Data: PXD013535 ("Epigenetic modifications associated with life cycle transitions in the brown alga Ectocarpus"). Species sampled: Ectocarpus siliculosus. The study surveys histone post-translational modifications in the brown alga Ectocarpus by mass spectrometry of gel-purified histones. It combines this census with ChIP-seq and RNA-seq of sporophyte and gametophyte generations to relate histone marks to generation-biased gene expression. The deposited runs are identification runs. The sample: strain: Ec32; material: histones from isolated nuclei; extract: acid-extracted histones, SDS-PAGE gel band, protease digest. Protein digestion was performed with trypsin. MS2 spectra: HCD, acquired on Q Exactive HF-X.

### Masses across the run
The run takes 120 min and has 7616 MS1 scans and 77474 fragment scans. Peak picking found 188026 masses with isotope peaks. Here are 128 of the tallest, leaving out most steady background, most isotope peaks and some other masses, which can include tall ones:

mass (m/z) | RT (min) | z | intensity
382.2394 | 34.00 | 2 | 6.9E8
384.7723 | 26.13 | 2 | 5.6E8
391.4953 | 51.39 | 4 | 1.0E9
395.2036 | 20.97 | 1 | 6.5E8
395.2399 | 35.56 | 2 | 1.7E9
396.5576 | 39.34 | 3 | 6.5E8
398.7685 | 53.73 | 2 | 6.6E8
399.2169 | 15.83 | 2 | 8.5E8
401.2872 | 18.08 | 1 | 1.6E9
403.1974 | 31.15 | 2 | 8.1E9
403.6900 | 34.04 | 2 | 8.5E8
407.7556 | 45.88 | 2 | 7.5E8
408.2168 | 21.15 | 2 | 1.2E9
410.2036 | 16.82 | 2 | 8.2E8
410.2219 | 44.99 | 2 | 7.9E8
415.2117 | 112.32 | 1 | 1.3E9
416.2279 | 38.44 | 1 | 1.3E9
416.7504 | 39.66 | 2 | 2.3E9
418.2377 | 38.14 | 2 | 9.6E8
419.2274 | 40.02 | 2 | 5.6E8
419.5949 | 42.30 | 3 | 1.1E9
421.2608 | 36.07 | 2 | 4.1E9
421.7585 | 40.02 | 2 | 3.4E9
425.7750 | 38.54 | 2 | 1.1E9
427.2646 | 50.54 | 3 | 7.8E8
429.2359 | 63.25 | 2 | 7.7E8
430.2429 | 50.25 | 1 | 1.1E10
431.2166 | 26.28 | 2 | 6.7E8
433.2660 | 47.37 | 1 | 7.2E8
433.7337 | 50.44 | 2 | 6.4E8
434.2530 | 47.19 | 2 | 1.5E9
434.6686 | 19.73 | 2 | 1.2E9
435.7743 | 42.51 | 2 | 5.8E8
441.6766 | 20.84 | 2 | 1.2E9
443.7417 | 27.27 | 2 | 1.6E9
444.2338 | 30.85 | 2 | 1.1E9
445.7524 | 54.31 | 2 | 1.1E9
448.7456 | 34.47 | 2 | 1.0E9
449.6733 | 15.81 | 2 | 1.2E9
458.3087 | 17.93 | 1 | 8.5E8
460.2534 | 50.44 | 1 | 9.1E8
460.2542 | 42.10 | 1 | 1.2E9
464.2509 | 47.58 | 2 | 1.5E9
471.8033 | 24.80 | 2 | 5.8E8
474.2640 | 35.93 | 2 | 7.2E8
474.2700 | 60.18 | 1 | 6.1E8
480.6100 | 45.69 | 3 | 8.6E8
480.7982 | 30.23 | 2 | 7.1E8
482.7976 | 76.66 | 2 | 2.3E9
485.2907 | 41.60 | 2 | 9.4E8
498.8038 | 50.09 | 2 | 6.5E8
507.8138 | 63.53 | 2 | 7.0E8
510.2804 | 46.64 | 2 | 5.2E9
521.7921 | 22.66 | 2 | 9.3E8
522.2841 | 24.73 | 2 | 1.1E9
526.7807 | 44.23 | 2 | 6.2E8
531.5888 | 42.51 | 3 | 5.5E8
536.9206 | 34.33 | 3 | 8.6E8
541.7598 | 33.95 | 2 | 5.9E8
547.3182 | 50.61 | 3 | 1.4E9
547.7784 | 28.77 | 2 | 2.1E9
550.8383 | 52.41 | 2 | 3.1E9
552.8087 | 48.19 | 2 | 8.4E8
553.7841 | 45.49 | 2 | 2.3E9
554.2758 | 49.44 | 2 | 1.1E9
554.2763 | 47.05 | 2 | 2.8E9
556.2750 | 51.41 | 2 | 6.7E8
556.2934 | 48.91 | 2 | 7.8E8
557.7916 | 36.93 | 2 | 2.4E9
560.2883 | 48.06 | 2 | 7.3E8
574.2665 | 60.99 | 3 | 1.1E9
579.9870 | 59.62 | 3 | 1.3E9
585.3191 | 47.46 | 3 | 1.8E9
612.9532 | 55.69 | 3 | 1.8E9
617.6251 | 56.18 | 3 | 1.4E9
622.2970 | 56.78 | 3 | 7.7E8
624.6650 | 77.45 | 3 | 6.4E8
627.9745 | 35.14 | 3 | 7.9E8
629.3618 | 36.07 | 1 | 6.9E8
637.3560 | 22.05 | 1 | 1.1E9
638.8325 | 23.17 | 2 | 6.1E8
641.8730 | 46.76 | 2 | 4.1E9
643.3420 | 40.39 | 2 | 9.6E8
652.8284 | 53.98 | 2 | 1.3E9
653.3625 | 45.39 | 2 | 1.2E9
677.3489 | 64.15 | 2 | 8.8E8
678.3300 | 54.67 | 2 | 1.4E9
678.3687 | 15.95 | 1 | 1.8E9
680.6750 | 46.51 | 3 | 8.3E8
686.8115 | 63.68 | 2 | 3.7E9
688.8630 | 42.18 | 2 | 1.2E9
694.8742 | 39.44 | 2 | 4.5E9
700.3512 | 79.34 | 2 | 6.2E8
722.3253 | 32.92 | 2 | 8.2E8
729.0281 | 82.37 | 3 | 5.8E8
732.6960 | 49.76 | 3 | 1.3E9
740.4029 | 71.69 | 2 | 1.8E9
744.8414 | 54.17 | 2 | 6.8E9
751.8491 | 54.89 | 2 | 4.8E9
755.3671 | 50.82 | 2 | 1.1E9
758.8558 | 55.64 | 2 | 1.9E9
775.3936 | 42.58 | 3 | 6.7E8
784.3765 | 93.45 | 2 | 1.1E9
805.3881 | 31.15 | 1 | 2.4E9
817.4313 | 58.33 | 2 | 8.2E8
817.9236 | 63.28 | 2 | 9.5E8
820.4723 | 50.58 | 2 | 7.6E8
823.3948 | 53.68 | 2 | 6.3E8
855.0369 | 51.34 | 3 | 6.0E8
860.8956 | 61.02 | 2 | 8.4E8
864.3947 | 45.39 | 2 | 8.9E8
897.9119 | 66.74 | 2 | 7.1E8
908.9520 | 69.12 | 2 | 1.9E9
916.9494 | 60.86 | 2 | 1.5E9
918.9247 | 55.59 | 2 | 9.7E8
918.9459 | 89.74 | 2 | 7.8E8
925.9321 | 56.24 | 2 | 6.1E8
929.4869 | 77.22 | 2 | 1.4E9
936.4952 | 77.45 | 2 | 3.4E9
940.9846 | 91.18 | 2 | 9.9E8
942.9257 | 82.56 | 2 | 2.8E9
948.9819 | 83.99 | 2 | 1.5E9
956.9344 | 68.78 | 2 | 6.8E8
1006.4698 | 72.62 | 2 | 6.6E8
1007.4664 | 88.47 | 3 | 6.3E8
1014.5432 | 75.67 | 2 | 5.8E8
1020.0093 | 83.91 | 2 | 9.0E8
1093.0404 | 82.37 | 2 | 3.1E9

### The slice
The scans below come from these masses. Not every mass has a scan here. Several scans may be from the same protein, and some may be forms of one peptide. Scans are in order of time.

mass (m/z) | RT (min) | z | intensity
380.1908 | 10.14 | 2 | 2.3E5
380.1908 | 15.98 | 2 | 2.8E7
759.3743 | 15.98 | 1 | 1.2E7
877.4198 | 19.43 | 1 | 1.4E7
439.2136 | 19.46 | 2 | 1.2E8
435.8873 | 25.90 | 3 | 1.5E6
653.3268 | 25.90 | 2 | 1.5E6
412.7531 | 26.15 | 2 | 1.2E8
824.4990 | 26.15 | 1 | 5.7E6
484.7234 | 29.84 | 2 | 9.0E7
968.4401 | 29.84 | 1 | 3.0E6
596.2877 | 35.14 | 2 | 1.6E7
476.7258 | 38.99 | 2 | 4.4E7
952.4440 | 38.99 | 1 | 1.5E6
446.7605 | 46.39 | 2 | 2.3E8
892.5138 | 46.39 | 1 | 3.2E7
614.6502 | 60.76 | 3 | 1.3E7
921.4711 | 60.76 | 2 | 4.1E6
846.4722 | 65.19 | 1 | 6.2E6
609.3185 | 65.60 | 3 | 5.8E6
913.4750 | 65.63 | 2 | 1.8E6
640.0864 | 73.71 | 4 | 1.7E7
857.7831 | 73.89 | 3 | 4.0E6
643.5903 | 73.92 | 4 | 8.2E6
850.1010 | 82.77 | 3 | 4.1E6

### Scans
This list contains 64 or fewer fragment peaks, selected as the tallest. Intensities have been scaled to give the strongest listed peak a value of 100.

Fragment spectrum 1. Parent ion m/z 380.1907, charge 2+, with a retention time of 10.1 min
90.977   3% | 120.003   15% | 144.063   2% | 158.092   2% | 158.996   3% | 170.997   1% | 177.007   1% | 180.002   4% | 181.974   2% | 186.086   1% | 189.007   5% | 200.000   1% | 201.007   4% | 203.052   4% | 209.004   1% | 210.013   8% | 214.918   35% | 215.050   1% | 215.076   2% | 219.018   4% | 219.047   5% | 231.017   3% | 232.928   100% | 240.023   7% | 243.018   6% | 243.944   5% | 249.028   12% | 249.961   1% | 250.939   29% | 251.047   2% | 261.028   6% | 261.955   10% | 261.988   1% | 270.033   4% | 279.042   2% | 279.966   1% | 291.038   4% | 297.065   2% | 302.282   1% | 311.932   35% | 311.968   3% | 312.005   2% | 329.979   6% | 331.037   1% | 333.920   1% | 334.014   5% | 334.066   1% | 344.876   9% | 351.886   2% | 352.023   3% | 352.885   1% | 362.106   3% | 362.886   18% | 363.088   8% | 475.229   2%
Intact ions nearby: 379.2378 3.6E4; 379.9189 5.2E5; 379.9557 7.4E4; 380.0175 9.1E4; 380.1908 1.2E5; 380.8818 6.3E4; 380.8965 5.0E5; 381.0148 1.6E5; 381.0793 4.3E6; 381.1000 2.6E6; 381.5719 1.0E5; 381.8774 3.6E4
Putative IDs:
  NAVQGDR (85%)
  something unlisted (15%)
Source protein: Serine hydroxymethyltransferase (SHMT2, D8LFD6)
Marked peaks:
y4	475.229
b2	186.086
a2	158.092

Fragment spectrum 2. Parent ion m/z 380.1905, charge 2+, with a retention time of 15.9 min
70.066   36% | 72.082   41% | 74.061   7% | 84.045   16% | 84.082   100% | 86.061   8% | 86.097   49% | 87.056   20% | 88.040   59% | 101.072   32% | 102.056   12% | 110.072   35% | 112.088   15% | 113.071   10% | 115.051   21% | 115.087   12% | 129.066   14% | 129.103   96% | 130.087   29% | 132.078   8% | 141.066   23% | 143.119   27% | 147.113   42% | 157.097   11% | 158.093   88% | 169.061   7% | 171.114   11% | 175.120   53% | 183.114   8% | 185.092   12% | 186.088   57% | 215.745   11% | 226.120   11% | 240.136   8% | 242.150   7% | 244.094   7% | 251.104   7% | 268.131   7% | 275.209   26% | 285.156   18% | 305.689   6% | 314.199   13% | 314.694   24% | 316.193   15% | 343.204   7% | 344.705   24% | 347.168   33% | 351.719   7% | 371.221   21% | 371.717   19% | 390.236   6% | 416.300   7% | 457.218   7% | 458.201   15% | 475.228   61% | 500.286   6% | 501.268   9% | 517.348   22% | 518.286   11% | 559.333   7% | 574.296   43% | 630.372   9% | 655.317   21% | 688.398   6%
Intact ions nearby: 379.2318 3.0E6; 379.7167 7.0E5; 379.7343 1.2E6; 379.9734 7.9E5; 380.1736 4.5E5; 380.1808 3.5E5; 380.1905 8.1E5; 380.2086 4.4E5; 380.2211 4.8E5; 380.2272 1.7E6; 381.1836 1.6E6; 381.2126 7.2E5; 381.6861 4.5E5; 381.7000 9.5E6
Putative IDs:
  NAVQGDR (95%)
Source protein: Serine hydroxymethyltransferase (SHMT2, D8LFD6)
Marked peaks:
y1	175.120
y3	347.168
y4	475.228
y5	574.296
b2	186.088
b3	285.156
y4-H2O	457.218
y4-NH3	458.201
b2-NH3	169.061
b3-NH3	268.131
a1	87.056
a2	158.093
V immonium	72.082
Q-NH3 immonium	84.045
D immonium	88.040
Q immonium	101.072
R-NH3 immonium	112.088

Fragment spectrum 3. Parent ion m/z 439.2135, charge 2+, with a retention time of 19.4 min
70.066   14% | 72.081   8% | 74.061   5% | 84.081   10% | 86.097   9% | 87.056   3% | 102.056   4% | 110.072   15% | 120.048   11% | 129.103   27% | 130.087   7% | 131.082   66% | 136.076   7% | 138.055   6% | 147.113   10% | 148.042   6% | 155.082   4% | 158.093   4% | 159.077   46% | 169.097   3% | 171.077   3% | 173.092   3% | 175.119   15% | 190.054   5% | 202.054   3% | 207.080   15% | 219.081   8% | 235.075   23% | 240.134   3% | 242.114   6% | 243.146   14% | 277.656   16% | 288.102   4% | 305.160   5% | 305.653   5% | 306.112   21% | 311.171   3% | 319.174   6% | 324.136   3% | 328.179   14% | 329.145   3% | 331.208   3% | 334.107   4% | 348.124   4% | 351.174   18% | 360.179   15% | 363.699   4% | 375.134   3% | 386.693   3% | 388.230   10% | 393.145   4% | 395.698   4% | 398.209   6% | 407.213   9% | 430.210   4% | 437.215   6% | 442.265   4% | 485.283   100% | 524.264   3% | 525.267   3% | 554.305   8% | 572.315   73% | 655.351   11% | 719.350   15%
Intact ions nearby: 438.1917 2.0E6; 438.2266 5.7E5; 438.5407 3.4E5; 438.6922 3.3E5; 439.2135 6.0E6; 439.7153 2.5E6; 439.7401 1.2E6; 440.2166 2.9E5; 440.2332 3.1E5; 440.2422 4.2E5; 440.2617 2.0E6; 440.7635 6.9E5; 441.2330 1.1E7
Putative IDs:
  SAM[Oxidation]SPGGVR (99%)
Source protein: Serine hydroxymethyltransferase (SHMT2, D8LFD6)
Marked peaks:
y1	175.119
y3	331.208
y4	388.230
y5	485.283
y5^2	243.146
y6	572.315
y7	719.350
y7^2	360.179
y8^2	395.698
b2	159.077
b3	306.112
b4	393.145
y1-NH3	158.093
y6-H2O	554.305
y6-H2O^2	277.656
y7-CH4SO	655.351
y7-CH4SO^2	328.179
y7-H2O^2	351.174
y8-CH4SO^2	363.699
y8-H2O^2	386.693
b3-CH4SO	242.114
b3-H2O	288.102
b4-CH4SO	329.145
b4-H2O	375.134
a2	131.082
prec-CH4SO^2	407.213
prec-H2O^2	430.210
int PG	155.082
int M[Oxidation]S-CO	207.080
int AM[Oxidation]	219.081
int M[Oxidation]S	235.075
int PGGV	311.171
P immonium	70.066
V immonium	72.081

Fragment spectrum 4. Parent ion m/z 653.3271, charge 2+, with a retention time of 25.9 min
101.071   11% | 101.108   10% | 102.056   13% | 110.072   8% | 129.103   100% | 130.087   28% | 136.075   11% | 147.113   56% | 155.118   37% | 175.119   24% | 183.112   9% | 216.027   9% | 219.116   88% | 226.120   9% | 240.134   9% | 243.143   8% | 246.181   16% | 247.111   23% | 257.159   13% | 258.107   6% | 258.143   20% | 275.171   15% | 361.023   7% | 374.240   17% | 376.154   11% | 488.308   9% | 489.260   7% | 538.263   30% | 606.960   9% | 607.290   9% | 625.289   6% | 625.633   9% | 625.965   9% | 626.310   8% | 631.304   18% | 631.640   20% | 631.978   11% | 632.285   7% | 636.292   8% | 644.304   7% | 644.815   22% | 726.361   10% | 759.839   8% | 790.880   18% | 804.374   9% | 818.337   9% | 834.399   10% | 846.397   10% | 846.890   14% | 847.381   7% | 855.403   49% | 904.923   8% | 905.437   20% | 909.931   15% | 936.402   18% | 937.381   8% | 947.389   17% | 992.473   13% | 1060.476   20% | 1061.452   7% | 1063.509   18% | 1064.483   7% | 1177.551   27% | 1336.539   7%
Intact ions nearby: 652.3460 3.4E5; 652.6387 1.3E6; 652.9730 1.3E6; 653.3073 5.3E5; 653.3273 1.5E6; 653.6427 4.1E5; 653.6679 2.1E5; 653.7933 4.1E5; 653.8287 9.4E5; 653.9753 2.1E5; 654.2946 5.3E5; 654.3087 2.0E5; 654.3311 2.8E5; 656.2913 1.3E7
Putative IDs:
  KNASAC[Carbamidomethyl]ADELVK (99%)
Source protein: Serine hydroxymethyltransferase (SHMT2, D8LFD6)
Marked peaks:
y1	147.113
y2	246.181
y4	488.308
y7	834.399
y8	905.437
y9	992.473
y10	1063.509
y11	1177.551
b2	243.143
b6	632.285
b8	818.337
b9	947.389
b10	1060.476
y1-H2O	129.103
y1-NH3	130.087
b2-NH3	226.120
a1	101.108
prec-NH3^2	644.815
E immonium	102.056

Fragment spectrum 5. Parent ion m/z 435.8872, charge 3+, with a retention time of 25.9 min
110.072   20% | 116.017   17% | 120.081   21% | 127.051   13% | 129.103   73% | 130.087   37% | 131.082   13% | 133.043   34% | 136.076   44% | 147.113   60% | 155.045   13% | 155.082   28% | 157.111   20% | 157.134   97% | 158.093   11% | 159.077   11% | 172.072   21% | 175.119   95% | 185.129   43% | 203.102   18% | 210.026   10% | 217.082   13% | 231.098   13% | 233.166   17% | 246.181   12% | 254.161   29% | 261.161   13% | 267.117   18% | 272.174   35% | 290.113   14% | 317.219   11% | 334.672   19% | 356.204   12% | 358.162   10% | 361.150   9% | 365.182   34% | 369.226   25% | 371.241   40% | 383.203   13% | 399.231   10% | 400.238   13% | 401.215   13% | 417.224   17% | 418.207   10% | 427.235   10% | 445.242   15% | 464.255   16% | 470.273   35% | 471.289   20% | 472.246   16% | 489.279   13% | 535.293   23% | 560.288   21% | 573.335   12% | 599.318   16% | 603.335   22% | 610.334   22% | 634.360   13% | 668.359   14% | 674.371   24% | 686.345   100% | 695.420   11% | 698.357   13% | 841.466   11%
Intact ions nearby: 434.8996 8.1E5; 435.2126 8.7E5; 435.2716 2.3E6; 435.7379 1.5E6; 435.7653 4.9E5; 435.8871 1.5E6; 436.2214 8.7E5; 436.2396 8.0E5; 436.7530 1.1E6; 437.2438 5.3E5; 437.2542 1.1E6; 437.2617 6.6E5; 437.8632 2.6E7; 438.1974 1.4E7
Putative IDs:
  KNASAC[Carbamidomethyl]ADELVK (90%)
Source protein: Serine hydroxymethyltransferase (SHMT2, D8LFD6)
Marked peaks:
y1	147.113
y2	246.181
y5	603.335
y6	674.371
b4	401.215
y1-H2O	129.103
y1-NH3	130.087
b4-H2O	383.203
C(cam) immonium	133.043
Looks chimeric with: ALSETPPR, 2+, precursor 435.74. Ions: y1 175.119, b2 185.129, y2 272.174, y3 369.226, y4 470.273, y5 599.318, y6 686.345

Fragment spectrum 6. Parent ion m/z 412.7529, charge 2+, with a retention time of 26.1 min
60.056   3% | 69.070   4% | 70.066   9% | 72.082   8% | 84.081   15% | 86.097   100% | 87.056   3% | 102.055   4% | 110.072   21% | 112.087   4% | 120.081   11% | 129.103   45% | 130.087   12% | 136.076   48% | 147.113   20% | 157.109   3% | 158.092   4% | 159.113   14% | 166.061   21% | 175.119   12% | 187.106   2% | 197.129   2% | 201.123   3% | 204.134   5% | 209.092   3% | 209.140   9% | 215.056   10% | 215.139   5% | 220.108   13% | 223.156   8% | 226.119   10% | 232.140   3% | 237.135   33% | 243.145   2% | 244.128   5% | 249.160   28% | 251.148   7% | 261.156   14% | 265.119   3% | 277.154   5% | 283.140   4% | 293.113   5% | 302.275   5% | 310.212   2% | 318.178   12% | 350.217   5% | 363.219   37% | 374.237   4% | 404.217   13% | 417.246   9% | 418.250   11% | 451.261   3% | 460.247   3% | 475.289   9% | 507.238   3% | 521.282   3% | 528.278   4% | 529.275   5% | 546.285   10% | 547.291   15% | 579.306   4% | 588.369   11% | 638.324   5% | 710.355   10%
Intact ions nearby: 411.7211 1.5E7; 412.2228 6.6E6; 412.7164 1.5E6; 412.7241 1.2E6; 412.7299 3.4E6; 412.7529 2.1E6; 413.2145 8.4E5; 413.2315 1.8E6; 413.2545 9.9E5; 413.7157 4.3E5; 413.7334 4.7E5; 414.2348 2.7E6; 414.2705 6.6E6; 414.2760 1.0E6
Putative IDs:
  VHITLNK (99%)
Source protein: Serine hydroxymethyltransferase (SHMT2, D8LFD6)
Marked peaks:
y1	147.113
y2	261.156
y3	374.237
y4	475.289
y5	588.369
y6^2	363.219
b2	237.135
b3	350.217
b4	451.261
y1-H2O	129.103
y1-NH3	130.087
y2-H2O	243.145
y2-NH3	244.128
a2	209.140
int IT-H2O	197.129
int IT	215.139
int HI-CO	223.156
int HI	251.148
V immonium	72.082
K-NH3 immonium	84.081
L/I immonium	86.097
N immonium	87.056
H immonium	110.072

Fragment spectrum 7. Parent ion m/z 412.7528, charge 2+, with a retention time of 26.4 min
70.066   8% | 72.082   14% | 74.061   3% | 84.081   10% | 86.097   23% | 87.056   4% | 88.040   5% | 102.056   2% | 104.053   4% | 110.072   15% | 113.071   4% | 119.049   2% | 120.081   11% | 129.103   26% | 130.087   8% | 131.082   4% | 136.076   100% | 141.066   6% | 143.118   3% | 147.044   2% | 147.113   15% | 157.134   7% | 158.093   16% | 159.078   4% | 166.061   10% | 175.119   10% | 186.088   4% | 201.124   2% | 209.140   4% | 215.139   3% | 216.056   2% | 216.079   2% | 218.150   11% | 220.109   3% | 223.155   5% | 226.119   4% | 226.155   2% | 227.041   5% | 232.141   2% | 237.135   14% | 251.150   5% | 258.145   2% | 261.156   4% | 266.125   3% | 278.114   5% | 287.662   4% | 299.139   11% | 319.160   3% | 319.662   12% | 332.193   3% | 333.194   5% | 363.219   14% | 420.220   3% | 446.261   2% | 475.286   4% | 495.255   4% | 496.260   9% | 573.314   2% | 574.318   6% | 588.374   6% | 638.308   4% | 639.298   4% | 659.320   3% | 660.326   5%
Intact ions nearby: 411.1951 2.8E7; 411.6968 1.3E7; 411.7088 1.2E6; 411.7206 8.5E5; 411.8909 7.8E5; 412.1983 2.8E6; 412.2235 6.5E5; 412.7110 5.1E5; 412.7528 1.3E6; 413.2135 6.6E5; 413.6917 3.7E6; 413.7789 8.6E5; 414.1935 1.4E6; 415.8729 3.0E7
The same precursor as scan 6 and at about the same time. Recurring here: that scan's b2, y1, y2, y4, y5 and y6^2.
Putative IDs:
  VHITLNK (99%)
Source protein: Serine hydroxymethyltransferase (SHMT2, D8LFD6)
Marked peaks:
y1	147.113
y2	261.156
y4	475.286
y5	588.374
y6^2	363.219
b2	237.135
y1-H2O	129.103
y1-NH3	130.087
a2	209.140
V immonium	72.082
T immonium	74.061
K-NH3 immonium	84.081
L/I immonium	86.097
N immonium	87.056
H immonium	110.072

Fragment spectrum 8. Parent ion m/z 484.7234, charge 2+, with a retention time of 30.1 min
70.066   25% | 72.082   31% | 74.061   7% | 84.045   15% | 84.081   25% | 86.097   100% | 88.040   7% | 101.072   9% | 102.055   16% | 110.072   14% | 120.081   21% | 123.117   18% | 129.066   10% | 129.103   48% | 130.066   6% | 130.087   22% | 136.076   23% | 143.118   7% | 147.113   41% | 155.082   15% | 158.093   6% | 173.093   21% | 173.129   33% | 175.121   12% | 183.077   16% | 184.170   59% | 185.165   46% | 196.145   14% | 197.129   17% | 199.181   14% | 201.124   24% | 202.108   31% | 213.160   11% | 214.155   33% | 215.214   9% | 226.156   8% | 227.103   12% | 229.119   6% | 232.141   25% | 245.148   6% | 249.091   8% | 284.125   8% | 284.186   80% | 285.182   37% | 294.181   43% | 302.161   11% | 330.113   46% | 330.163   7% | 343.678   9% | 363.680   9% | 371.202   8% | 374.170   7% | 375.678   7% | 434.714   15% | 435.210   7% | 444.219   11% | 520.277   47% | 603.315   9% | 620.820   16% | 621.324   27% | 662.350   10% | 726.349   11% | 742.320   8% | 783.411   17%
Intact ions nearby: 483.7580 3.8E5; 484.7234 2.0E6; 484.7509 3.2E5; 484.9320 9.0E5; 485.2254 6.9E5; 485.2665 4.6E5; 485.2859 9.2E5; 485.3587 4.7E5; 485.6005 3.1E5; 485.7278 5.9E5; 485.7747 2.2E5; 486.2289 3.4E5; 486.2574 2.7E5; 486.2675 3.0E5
Putative IDs:
  EAM[Oxidation]TPEFK (99%)
Source protein: Serine hydroxymethyltransferase (SHMT2, D8LFD6)
Marked peaks:
y1	147.113
y2	294.181
y4	520.277
y5	621.324
y1-H2O	129.103
y1-NH3	130.087
y5-H2O	603.315
y5-H2O^2	302.161
y6-H2O^2	375.678
b2-H2O	183.077
b3-CH4SO	284.125
b3-H2O	330.113
a1	102.055
a2	173.093
int PEF	374.170
P immonium	70.066
T immonium	74.061
E-H2O immonium	84.045
K-NH3 immonium	84.081
F immonium	120.081

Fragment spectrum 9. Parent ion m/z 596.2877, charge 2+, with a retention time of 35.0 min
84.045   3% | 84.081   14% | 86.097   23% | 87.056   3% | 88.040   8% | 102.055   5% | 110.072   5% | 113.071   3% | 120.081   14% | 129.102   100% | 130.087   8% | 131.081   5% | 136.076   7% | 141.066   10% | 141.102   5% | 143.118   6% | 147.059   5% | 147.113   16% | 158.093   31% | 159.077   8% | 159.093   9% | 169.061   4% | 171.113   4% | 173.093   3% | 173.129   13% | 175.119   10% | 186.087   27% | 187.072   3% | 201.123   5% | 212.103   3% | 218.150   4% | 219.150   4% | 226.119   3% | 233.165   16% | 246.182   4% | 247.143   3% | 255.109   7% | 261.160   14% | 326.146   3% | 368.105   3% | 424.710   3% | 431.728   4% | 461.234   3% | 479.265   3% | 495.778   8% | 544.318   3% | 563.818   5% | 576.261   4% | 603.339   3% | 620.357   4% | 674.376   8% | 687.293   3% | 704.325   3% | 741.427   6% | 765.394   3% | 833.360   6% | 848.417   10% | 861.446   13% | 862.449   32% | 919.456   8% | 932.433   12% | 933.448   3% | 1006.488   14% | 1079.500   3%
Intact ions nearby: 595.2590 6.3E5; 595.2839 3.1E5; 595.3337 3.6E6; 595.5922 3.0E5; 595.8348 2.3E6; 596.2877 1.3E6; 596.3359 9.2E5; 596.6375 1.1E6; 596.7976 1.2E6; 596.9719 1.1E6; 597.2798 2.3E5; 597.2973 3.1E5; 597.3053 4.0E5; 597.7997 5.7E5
Against scan 5, this peptide measures about 114.08 Da lighter. Shared peaks include that scan's y1, y2, y5 and y6.
Putative IDs:
  NASAC[Propionamide]ADELVK (90%)
Source protein: Serine hydroxymethyltransferase (SHMT2, D8LFD6)
Marked peaks:
y1	147.113
y2	246.182
y5	603.339
y6	674.376
y7	848.417
y7^2	424.710
y8	919.456
y9	1006.488
b2	186.087
y1-H2O	129.102
y1-NH3	130.087
b2-NH3	169.061
b3-H2O	255.109
b4-H2O	326.146
a1	87.056
a2	158.093
E-H2O immonium	84.045
K-NH3 immonium	84.081
L/I immonium	86.097
D immonium	88.040
E immonium	102.055

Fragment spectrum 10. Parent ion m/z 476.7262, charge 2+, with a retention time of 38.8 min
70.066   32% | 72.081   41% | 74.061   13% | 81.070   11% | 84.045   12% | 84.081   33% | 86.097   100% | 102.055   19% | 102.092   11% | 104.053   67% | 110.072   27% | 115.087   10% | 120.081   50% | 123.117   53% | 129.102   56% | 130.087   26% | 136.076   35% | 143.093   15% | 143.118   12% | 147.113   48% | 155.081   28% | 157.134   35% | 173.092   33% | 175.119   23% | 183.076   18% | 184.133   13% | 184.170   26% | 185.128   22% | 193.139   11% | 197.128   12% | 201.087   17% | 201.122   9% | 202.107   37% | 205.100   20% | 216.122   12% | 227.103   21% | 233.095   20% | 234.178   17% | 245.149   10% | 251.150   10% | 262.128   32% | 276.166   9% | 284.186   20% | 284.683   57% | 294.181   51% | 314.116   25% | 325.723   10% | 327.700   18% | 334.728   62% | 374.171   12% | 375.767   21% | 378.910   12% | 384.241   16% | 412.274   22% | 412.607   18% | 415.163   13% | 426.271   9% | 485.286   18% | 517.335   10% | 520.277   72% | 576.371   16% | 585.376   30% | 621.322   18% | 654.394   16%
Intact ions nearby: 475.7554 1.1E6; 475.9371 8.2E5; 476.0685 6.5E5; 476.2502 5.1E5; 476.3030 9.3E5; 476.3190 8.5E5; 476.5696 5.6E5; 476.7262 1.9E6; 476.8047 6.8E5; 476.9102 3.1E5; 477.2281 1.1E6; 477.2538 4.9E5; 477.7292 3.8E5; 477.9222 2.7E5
Against scan 8, the neutral mass is about 15.99 Da lighter. Recurring here: scan 8's y1, y2, y4 and y5.
Putative IDs:
  EAMTPEFK (99%)
Source protein: Serine hydroxymethyltransferase (SHMT2, D8LFD6)
Marked peaks:
y1	147.113
y2	294.181
y4	520.277
y5	621.322
b2	201.087
y1-H2O	129.102
y1-NH3	130.087
b2-H2O	183.076
b3-H2O	314.116
b4-H2O	415.163
a1	102.055
a2	173.092
int PEF	374.171
P immonium	70.066
T immonium	74.061
E-H2O immonium	84.045
K-NH3 immonium	84.081
M immonium	104.053
F immonium	120.081

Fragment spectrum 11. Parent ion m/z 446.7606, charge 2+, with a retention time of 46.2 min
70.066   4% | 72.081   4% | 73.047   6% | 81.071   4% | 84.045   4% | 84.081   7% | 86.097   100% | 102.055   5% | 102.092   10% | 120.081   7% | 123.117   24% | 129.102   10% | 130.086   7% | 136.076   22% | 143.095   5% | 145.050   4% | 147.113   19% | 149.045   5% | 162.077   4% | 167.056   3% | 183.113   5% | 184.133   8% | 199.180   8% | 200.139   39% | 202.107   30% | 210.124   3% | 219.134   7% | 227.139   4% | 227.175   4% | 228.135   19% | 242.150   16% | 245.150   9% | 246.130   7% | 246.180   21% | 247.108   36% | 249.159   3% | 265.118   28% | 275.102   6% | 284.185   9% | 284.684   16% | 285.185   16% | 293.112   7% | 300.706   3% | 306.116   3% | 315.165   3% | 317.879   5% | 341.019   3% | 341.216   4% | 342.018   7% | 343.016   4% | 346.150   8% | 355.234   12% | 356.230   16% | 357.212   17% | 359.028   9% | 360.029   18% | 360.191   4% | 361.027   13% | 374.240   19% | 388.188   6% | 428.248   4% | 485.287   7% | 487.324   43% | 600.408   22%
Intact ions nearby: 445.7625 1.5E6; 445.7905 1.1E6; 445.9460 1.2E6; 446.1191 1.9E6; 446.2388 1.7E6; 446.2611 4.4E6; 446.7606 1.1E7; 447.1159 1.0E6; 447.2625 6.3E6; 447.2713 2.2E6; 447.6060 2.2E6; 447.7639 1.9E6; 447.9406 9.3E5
Putative IDs:
  EYIIQVK (90%)
Source protein: Serine hydroxymethyltransferase (SHMT2, D8LFD6)
Marked peaks:
y1	147.113
y2	246.180
y3	374.240
y4	487.324
y5	600.408
y5^2	300.706
b2	293.112
y1-H2O	129.102
y1-NH3	130.086
y3-H2O	356.230
y3-NH3	357.212
b2-H2O	275.102
b3-H2O	388.188
a1	102.055
a2	265.118
int II-CO	199.180
int QV-CO	200.139
int II	227.175
int QV	228.135
int IQ	242.150
int IQV	341.216
int IIQ	355.234
V immonium	72.081
E-H2O immonium	84.045
K-NH3 immonium	84.081
L/I immonium	86.097
Y immonium	136.076

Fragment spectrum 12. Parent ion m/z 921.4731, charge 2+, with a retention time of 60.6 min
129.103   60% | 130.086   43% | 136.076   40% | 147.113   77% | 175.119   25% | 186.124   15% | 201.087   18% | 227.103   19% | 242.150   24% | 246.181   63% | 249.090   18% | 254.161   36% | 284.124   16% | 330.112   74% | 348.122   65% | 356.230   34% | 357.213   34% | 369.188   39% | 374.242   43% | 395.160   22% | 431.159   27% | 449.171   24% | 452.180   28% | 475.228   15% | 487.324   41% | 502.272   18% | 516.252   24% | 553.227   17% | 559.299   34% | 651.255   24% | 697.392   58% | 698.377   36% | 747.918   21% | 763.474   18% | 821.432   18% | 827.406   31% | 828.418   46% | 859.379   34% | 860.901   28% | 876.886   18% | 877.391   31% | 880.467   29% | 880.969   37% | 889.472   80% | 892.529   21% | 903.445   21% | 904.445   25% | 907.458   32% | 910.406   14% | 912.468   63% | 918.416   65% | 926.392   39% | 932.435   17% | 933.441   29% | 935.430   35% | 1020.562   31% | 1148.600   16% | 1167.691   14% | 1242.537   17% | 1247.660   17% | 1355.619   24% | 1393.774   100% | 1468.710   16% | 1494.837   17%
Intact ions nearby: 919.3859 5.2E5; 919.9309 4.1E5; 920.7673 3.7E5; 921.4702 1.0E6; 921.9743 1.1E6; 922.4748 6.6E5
Against scan 11, this peptide measures about 949.43 Da heavier. Recurring here: that scan's y1, y2, y3 and y4. Shifted by that mass: scan 11's b2 to 1242.537 (b10 here).
Putative IDs:
  EAM[Oxidation]TPEFKEYIIQVK (99%)
Source protein: Serine hydroxymethyltransferase (SHMT2, D8LFD6)
Marked peaks:
y1	147.113
y2	246.181
y3	374.242
y4	487.324
y6	763.474
y11	1393.774
y11^2	697.392
y12^2	747.918
y13^2	821.432
b2	201.087
b3	348.122
b4	449.171
b10	1242.537
b11	1355.619
b12	1468.710
y1-H2O	129.103
y1-NH3	130.086
y3-H2O	356.230
y3-NH3	357.213
b3-CH4SO	284.124
b3-H2O	330.112
b4-H2O	431.159
prec-CH4SO^2	889.472
prec-H2O^2	912.468
int PE	227.103
int IQ	242.150
int M[Oxidation]T	249.090
Y immonium	136.076

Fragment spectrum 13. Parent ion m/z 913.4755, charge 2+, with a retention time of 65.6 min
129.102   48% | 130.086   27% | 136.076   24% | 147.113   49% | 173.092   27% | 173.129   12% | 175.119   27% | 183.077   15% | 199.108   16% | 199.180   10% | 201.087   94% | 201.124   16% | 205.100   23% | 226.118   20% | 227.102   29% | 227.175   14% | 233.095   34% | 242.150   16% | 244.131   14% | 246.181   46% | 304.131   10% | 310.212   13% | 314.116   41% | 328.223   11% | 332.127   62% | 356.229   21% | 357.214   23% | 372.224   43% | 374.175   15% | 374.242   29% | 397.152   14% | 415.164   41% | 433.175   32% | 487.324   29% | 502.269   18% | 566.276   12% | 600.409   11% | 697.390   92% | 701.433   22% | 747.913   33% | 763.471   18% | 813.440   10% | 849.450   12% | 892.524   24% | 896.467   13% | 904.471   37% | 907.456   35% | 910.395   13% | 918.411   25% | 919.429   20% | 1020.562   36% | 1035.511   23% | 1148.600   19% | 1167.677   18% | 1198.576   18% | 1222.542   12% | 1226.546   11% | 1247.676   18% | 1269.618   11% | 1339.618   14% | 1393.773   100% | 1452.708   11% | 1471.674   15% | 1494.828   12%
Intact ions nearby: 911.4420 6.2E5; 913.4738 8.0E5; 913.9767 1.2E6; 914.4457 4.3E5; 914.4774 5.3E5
Relative to scan 12, the neutral mass is about 16.00 Da lighter. Shared peaks include that scan's y1, y2, y3, y4, y6, y11, y11^2 and y12^2. Shifted by that mass: scan 12's b3 to 332.127, b4 to 433.175, b10 to 1226.546, b11 to 1339.618, b12 to 1452.708.
Putative IDs:
  EAMTPEFKEYIIQVK (99%)
Source protein: Serine hydroxymethyltransferase (SHMT2, D8LFD6)
Marked peaks:
y1	147.113
y2	246.181
y3	374.242
y4	487.324
y5	600.409
y6	763.471
y9	1167.677
y11	1393.773
y11^2	697.390
y12	1494.828
y12^2	747.913
y13^2	813.440
b2	201.087
b3	332.127
b4	433.175
b10	1226.546
b11	1339.618
b12	1452.708
y1-H2O	129.102
y1-NH3	130.086
y3-H2O	356.229
y3-NH3	357.214
b2-H2O	183.077
b3-H2O	314.116
b4-H2O	415.164
a2	173.092
a3	304.131
prec-H2O^2	904.471
int TP	199.108
int II-CO	199.180
int MT-CO	205.100
int PE	227.102
int II	227.175
int MT	233.095
int IQ	242.150
int PEFK	502.269
Y immonium	136.076

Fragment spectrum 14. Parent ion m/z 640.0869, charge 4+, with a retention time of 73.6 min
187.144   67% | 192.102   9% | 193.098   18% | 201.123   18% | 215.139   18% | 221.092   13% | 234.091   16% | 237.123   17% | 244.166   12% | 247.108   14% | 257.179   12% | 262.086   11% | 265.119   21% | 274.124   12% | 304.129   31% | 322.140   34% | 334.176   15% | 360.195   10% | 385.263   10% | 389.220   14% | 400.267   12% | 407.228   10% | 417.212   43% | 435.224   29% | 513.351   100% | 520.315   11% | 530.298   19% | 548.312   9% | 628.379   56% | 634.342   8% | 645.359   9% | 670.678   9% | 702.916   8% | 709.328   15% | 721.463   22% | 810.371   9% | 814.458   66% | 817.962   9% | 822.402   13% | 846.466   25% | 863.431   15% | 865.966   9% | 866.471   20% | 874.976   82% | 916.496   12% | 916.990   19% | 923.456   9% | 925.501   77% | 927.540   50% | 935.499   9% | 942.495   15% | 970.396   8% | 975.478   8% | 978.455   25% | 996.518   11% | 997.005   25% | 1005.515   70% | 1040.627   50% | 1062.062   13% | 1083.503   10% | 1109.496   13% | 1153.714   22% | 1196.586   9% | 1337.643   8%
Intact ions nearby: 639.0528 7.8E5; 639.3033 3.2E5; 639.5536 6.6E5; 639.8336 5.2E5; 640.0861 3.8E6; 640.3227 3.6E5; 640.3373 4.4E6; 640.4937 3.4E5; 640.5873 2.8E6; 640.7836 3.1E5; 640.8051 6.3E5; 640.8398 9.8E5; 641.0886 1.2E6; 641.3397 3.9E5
Putative IDs:
  LGYTIC[Carbamidomethyl]TGGTENHLLLWDLRPK (99%)
Source protein: Serine hydroxymethyltransferase (SHMT2, D8LFD6)
Marked peaks:
y2	244.166
y3	400.267
y4	513.351
y4^2	257.179
y5	628.379
y6	814.458
y7	927.540
y8	1040.627
y9	1153.714
y11^2	702.916
y13^2	817.962
y14^2	846.466
y15^2	874.976
y16^2	925.501
y17^2	1005.515
y17^3	670.678
y18^2	1062.062
b3	334.176
b4	435.224
b5	548.312
y15-H2O^2	865.966
y15-NH3^2	866.471
y16-H2O^2	916.496
y16-NH3^2	916.990
y17-H2O^2	996.518
y17-NH3^2	997.005
b4-H2O	417.212
b5-H2O	530.298
b16-H2O^2	863.431
a4	407.228
a5	520.315
int TI-CO	187.144
int GY-CO	193.098
int TI	215.139
int GY	221.092
int C[Carbamidomethyl]T-CO	234.091
int YT-CO	237.123
int YT-H2O	247.108
int C[Carbamidomethyl]T	262.086
int YT	265.119
int IC[Carbamidomethyl]	274.124
int GYT-H2O	304.129
int GYT	322.140

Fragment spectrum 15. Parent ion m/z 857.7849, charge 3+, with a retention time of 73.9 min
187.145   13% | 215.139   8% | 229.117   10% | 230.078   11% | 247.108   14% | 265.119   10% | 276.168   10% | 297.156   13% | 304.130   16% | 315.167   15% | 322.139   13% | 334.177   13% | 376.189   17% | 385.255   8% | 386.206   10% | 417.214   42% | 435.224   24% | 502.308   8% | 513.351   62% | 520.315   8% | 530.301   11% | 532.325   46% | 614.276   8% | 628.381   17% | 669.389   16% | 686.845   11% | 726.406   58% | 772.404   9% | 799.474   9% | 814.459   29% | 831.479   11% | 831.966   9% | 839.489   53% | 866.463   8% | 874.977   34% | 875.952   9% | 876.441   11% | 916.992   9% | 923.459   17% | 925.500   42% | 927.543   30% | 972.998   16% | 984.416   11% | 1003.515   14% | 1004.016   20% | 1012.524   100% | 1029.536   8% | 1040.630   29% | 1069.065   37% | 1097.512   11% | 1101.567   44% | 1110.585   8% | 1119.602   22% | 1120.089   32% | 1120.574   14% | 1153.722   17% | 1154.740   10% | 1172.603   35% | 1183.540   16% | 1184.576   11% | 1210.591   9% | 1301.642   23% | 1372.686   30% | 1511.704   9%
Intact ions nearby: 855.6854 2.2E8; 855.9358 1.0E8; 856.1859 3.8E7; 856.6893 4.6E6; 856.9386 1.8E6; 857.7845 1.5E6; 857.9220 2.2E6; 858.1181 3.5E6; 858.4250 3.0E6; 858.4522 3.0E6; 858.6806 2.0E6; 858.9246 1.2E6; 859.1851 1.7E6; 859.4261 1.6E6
Against scan 14, this peptide measures about 14.01 Da heavier. Recurring here: that scan's b4, y4, y5, y6, y7, y8, y15^2 and y16^2. Shifted by that mass, divided by the ion's charge: scan 14's y17^2 to 1012.524, y18^2 to 1069.065.
Putative IDs:
  LGYTIC[Propionamide]TGGTENHLLLWDLRPK (90%)
Source protein: Serine hydroxymethyltransferase (SHMT2, D8LFD6)
Marked peaks:
y4	513.351
y5	628.381
y6	814.459
y7	927.543
y8	1040.630
y15^2	874.977
y16^2	925.500
y17^2	1012.524
y18^2	1069.065
b3	334.177
b4	435.224
y15-NH3^2	866.463
y16-NH3^2	916.992
y17-H2O^2	1003.515
y17-NH3^2	1004.016
y19-H2O^2	1110.585
b4-H2O	417.214
b5-H2O	530.301
int TI-CO	187.145
int TI	215.139
int DL	229.117
int YT-H2O	247.108
int YT	265.119
int GYT-H2O	304.130
int GYT	322.139

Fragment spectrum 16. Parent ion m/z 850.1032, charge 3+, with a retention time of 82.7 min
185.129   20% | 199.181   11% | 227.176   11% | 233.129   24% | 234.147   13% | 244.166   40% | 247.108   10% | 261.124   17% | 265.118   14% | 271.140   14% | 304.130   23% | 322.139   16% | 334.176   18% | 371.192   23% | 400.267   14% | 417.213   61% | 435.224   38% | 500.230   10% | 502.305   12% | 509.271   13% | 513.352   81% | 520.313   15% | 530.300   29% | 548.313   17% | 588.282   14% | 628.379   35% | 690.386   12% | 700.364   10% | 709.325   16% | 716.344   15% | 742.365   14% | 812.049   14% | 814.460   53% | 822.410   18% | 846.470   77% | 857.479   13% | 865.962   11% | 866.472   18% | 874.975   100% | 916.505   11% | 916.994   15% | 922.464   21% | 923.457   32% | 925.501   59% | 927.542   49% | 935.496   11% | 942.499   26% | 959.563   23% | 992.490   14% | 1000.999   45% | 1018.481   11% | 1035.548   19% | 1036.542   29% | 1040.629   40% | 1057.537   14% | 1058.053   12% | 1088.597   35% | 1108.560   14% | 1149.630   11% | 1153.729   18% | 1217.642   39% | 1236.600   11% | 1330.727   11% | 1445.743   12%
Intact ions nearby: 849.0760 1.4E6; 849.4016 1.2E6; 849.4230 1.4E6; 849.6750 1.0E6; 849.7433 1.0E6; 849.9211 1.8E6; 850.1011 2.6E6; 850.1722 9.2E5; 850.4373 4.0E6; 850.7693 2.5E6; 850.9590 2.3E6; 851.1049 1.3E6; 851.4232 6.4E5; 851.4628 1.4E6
Against scan 14, this peptide measures about 9.03 Da lighter. Recurring here: scan 14's y4, y5, y6, y7, y8, y14^2, y15^2 and y16^2. Moved by the same mass, divided by the ion's charge: scan 14's y17^2 to 1000.999, y18^2 to 1057.537.
Putative IDs:
  LGYTIC[Trioxidation]TGGTENHLLLWDLRPK (90%)
Source protein: Serine hydroxymethyltransferase (SHMT2, D8LFD6)
Marked peaks:
y2	244.166
y3	400.267
y4	513.352
y5	628.379
y6	814.460
y7	927.542
y8	1040.629
y14^2	846.470
y15^2	874.975
y16^2	925.501
y17^2	1000.999
y18^2	1057.537
b3	334.176
b4	435.224
b5	548.313
b18^2	1018.481
y15-NH3^2	866.472
y16-H2O^2	916.505
y16-NH3^2	916.994
y17-NH3^2	992.490
b4-H2O	417.213
b5-H2O	530.300
a5	520.313
int LL-CO	199.181
int LL	227.176
int YT-H2O	247.108
int YT	265.118
int GYT-H2O	304.130
int GYT	322.139

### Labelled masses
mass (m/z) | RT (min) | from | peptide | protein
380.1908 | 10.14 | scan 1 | NAVQGDR | SHMT2
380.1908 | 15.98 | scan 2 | NAVQGDR | SHMT2
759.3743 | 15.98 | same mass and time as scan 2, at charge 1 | NAVQGDR | SHMT2
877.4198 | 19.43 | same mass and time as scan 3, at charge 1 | SAM[Oxidation]SPGGVR | SHMT2
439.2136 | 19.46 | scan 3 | SAM[Oxidation]SPGGVR | SHMT2
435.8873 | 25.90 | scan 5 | KNASAC[Carbamidomethyl]ADELVK | SHMT2
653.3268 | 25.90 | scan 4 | KNASAC[Carbamidomethyl]ADELVK | SHMT2
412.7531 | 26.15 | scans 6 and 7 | VHITLNK | SHMT2
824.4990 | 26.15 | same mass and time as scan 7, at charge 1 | VHITLNK | SHMT2
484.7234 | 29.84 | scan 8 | EAM[Oxidation]TPEFK | SHMT2
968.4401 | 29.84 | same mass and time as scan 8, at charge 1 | EAM[Oxidation]TPEFK | SHMT2
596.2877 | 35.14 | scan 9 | NASAC[Propionamide]ADELVK | SHMT2
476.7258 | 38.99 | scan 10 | EAMTPEFK | SHMT2
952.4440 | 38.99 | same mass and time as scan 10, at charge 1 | EAMTPEFK | SHMT2
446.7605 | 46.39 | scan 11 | EYIIQVK | SHMT2
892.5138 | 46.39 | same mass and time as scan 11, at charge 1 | EYIIQVK | SHMT2
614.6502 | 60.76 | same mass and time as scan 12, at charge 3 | EAM[Oxidation]TPEFKEYIIQVK | SHMT2
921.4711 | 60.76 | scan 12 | EAM[Oxidation]TPEFKEYIIQVK | SHMT2
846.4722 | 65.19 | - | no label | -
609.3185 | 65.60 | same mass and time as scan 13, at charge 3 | EAMTPEFKEYIIQVK | SHMT2
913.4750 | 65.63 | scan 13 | EAMTPEFKEYIIQVK | SHMT2
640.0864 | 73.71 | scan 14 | LGYTIC[Carbamidomethyl]TGGTENHLLLWDLRPK | SHMT2
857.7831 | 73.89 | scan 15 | LGYTIC[Propionamide]TGGTENHLLLWDLRPK | SHMT2
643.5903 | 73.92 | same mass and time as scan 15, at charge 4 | LGYTIC[Propionamide]TGGTENHLLLWDLRPK | SHMT2
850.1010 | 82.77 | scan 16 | LGYTIC[Trioxidation]TGGTENHLLLWDLRPK | SHMT2

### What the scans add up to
- Scans 1, 2, 3, 4, 5, 6, 7, 8, 9, 10, 11, 12, 13, 14, 15 and 16: 9 peptides of Serine hydroxymethyltransferase (SHMT2, D8LFD6). These scans cover residues 302-350 and 364-386 of its 471 residues.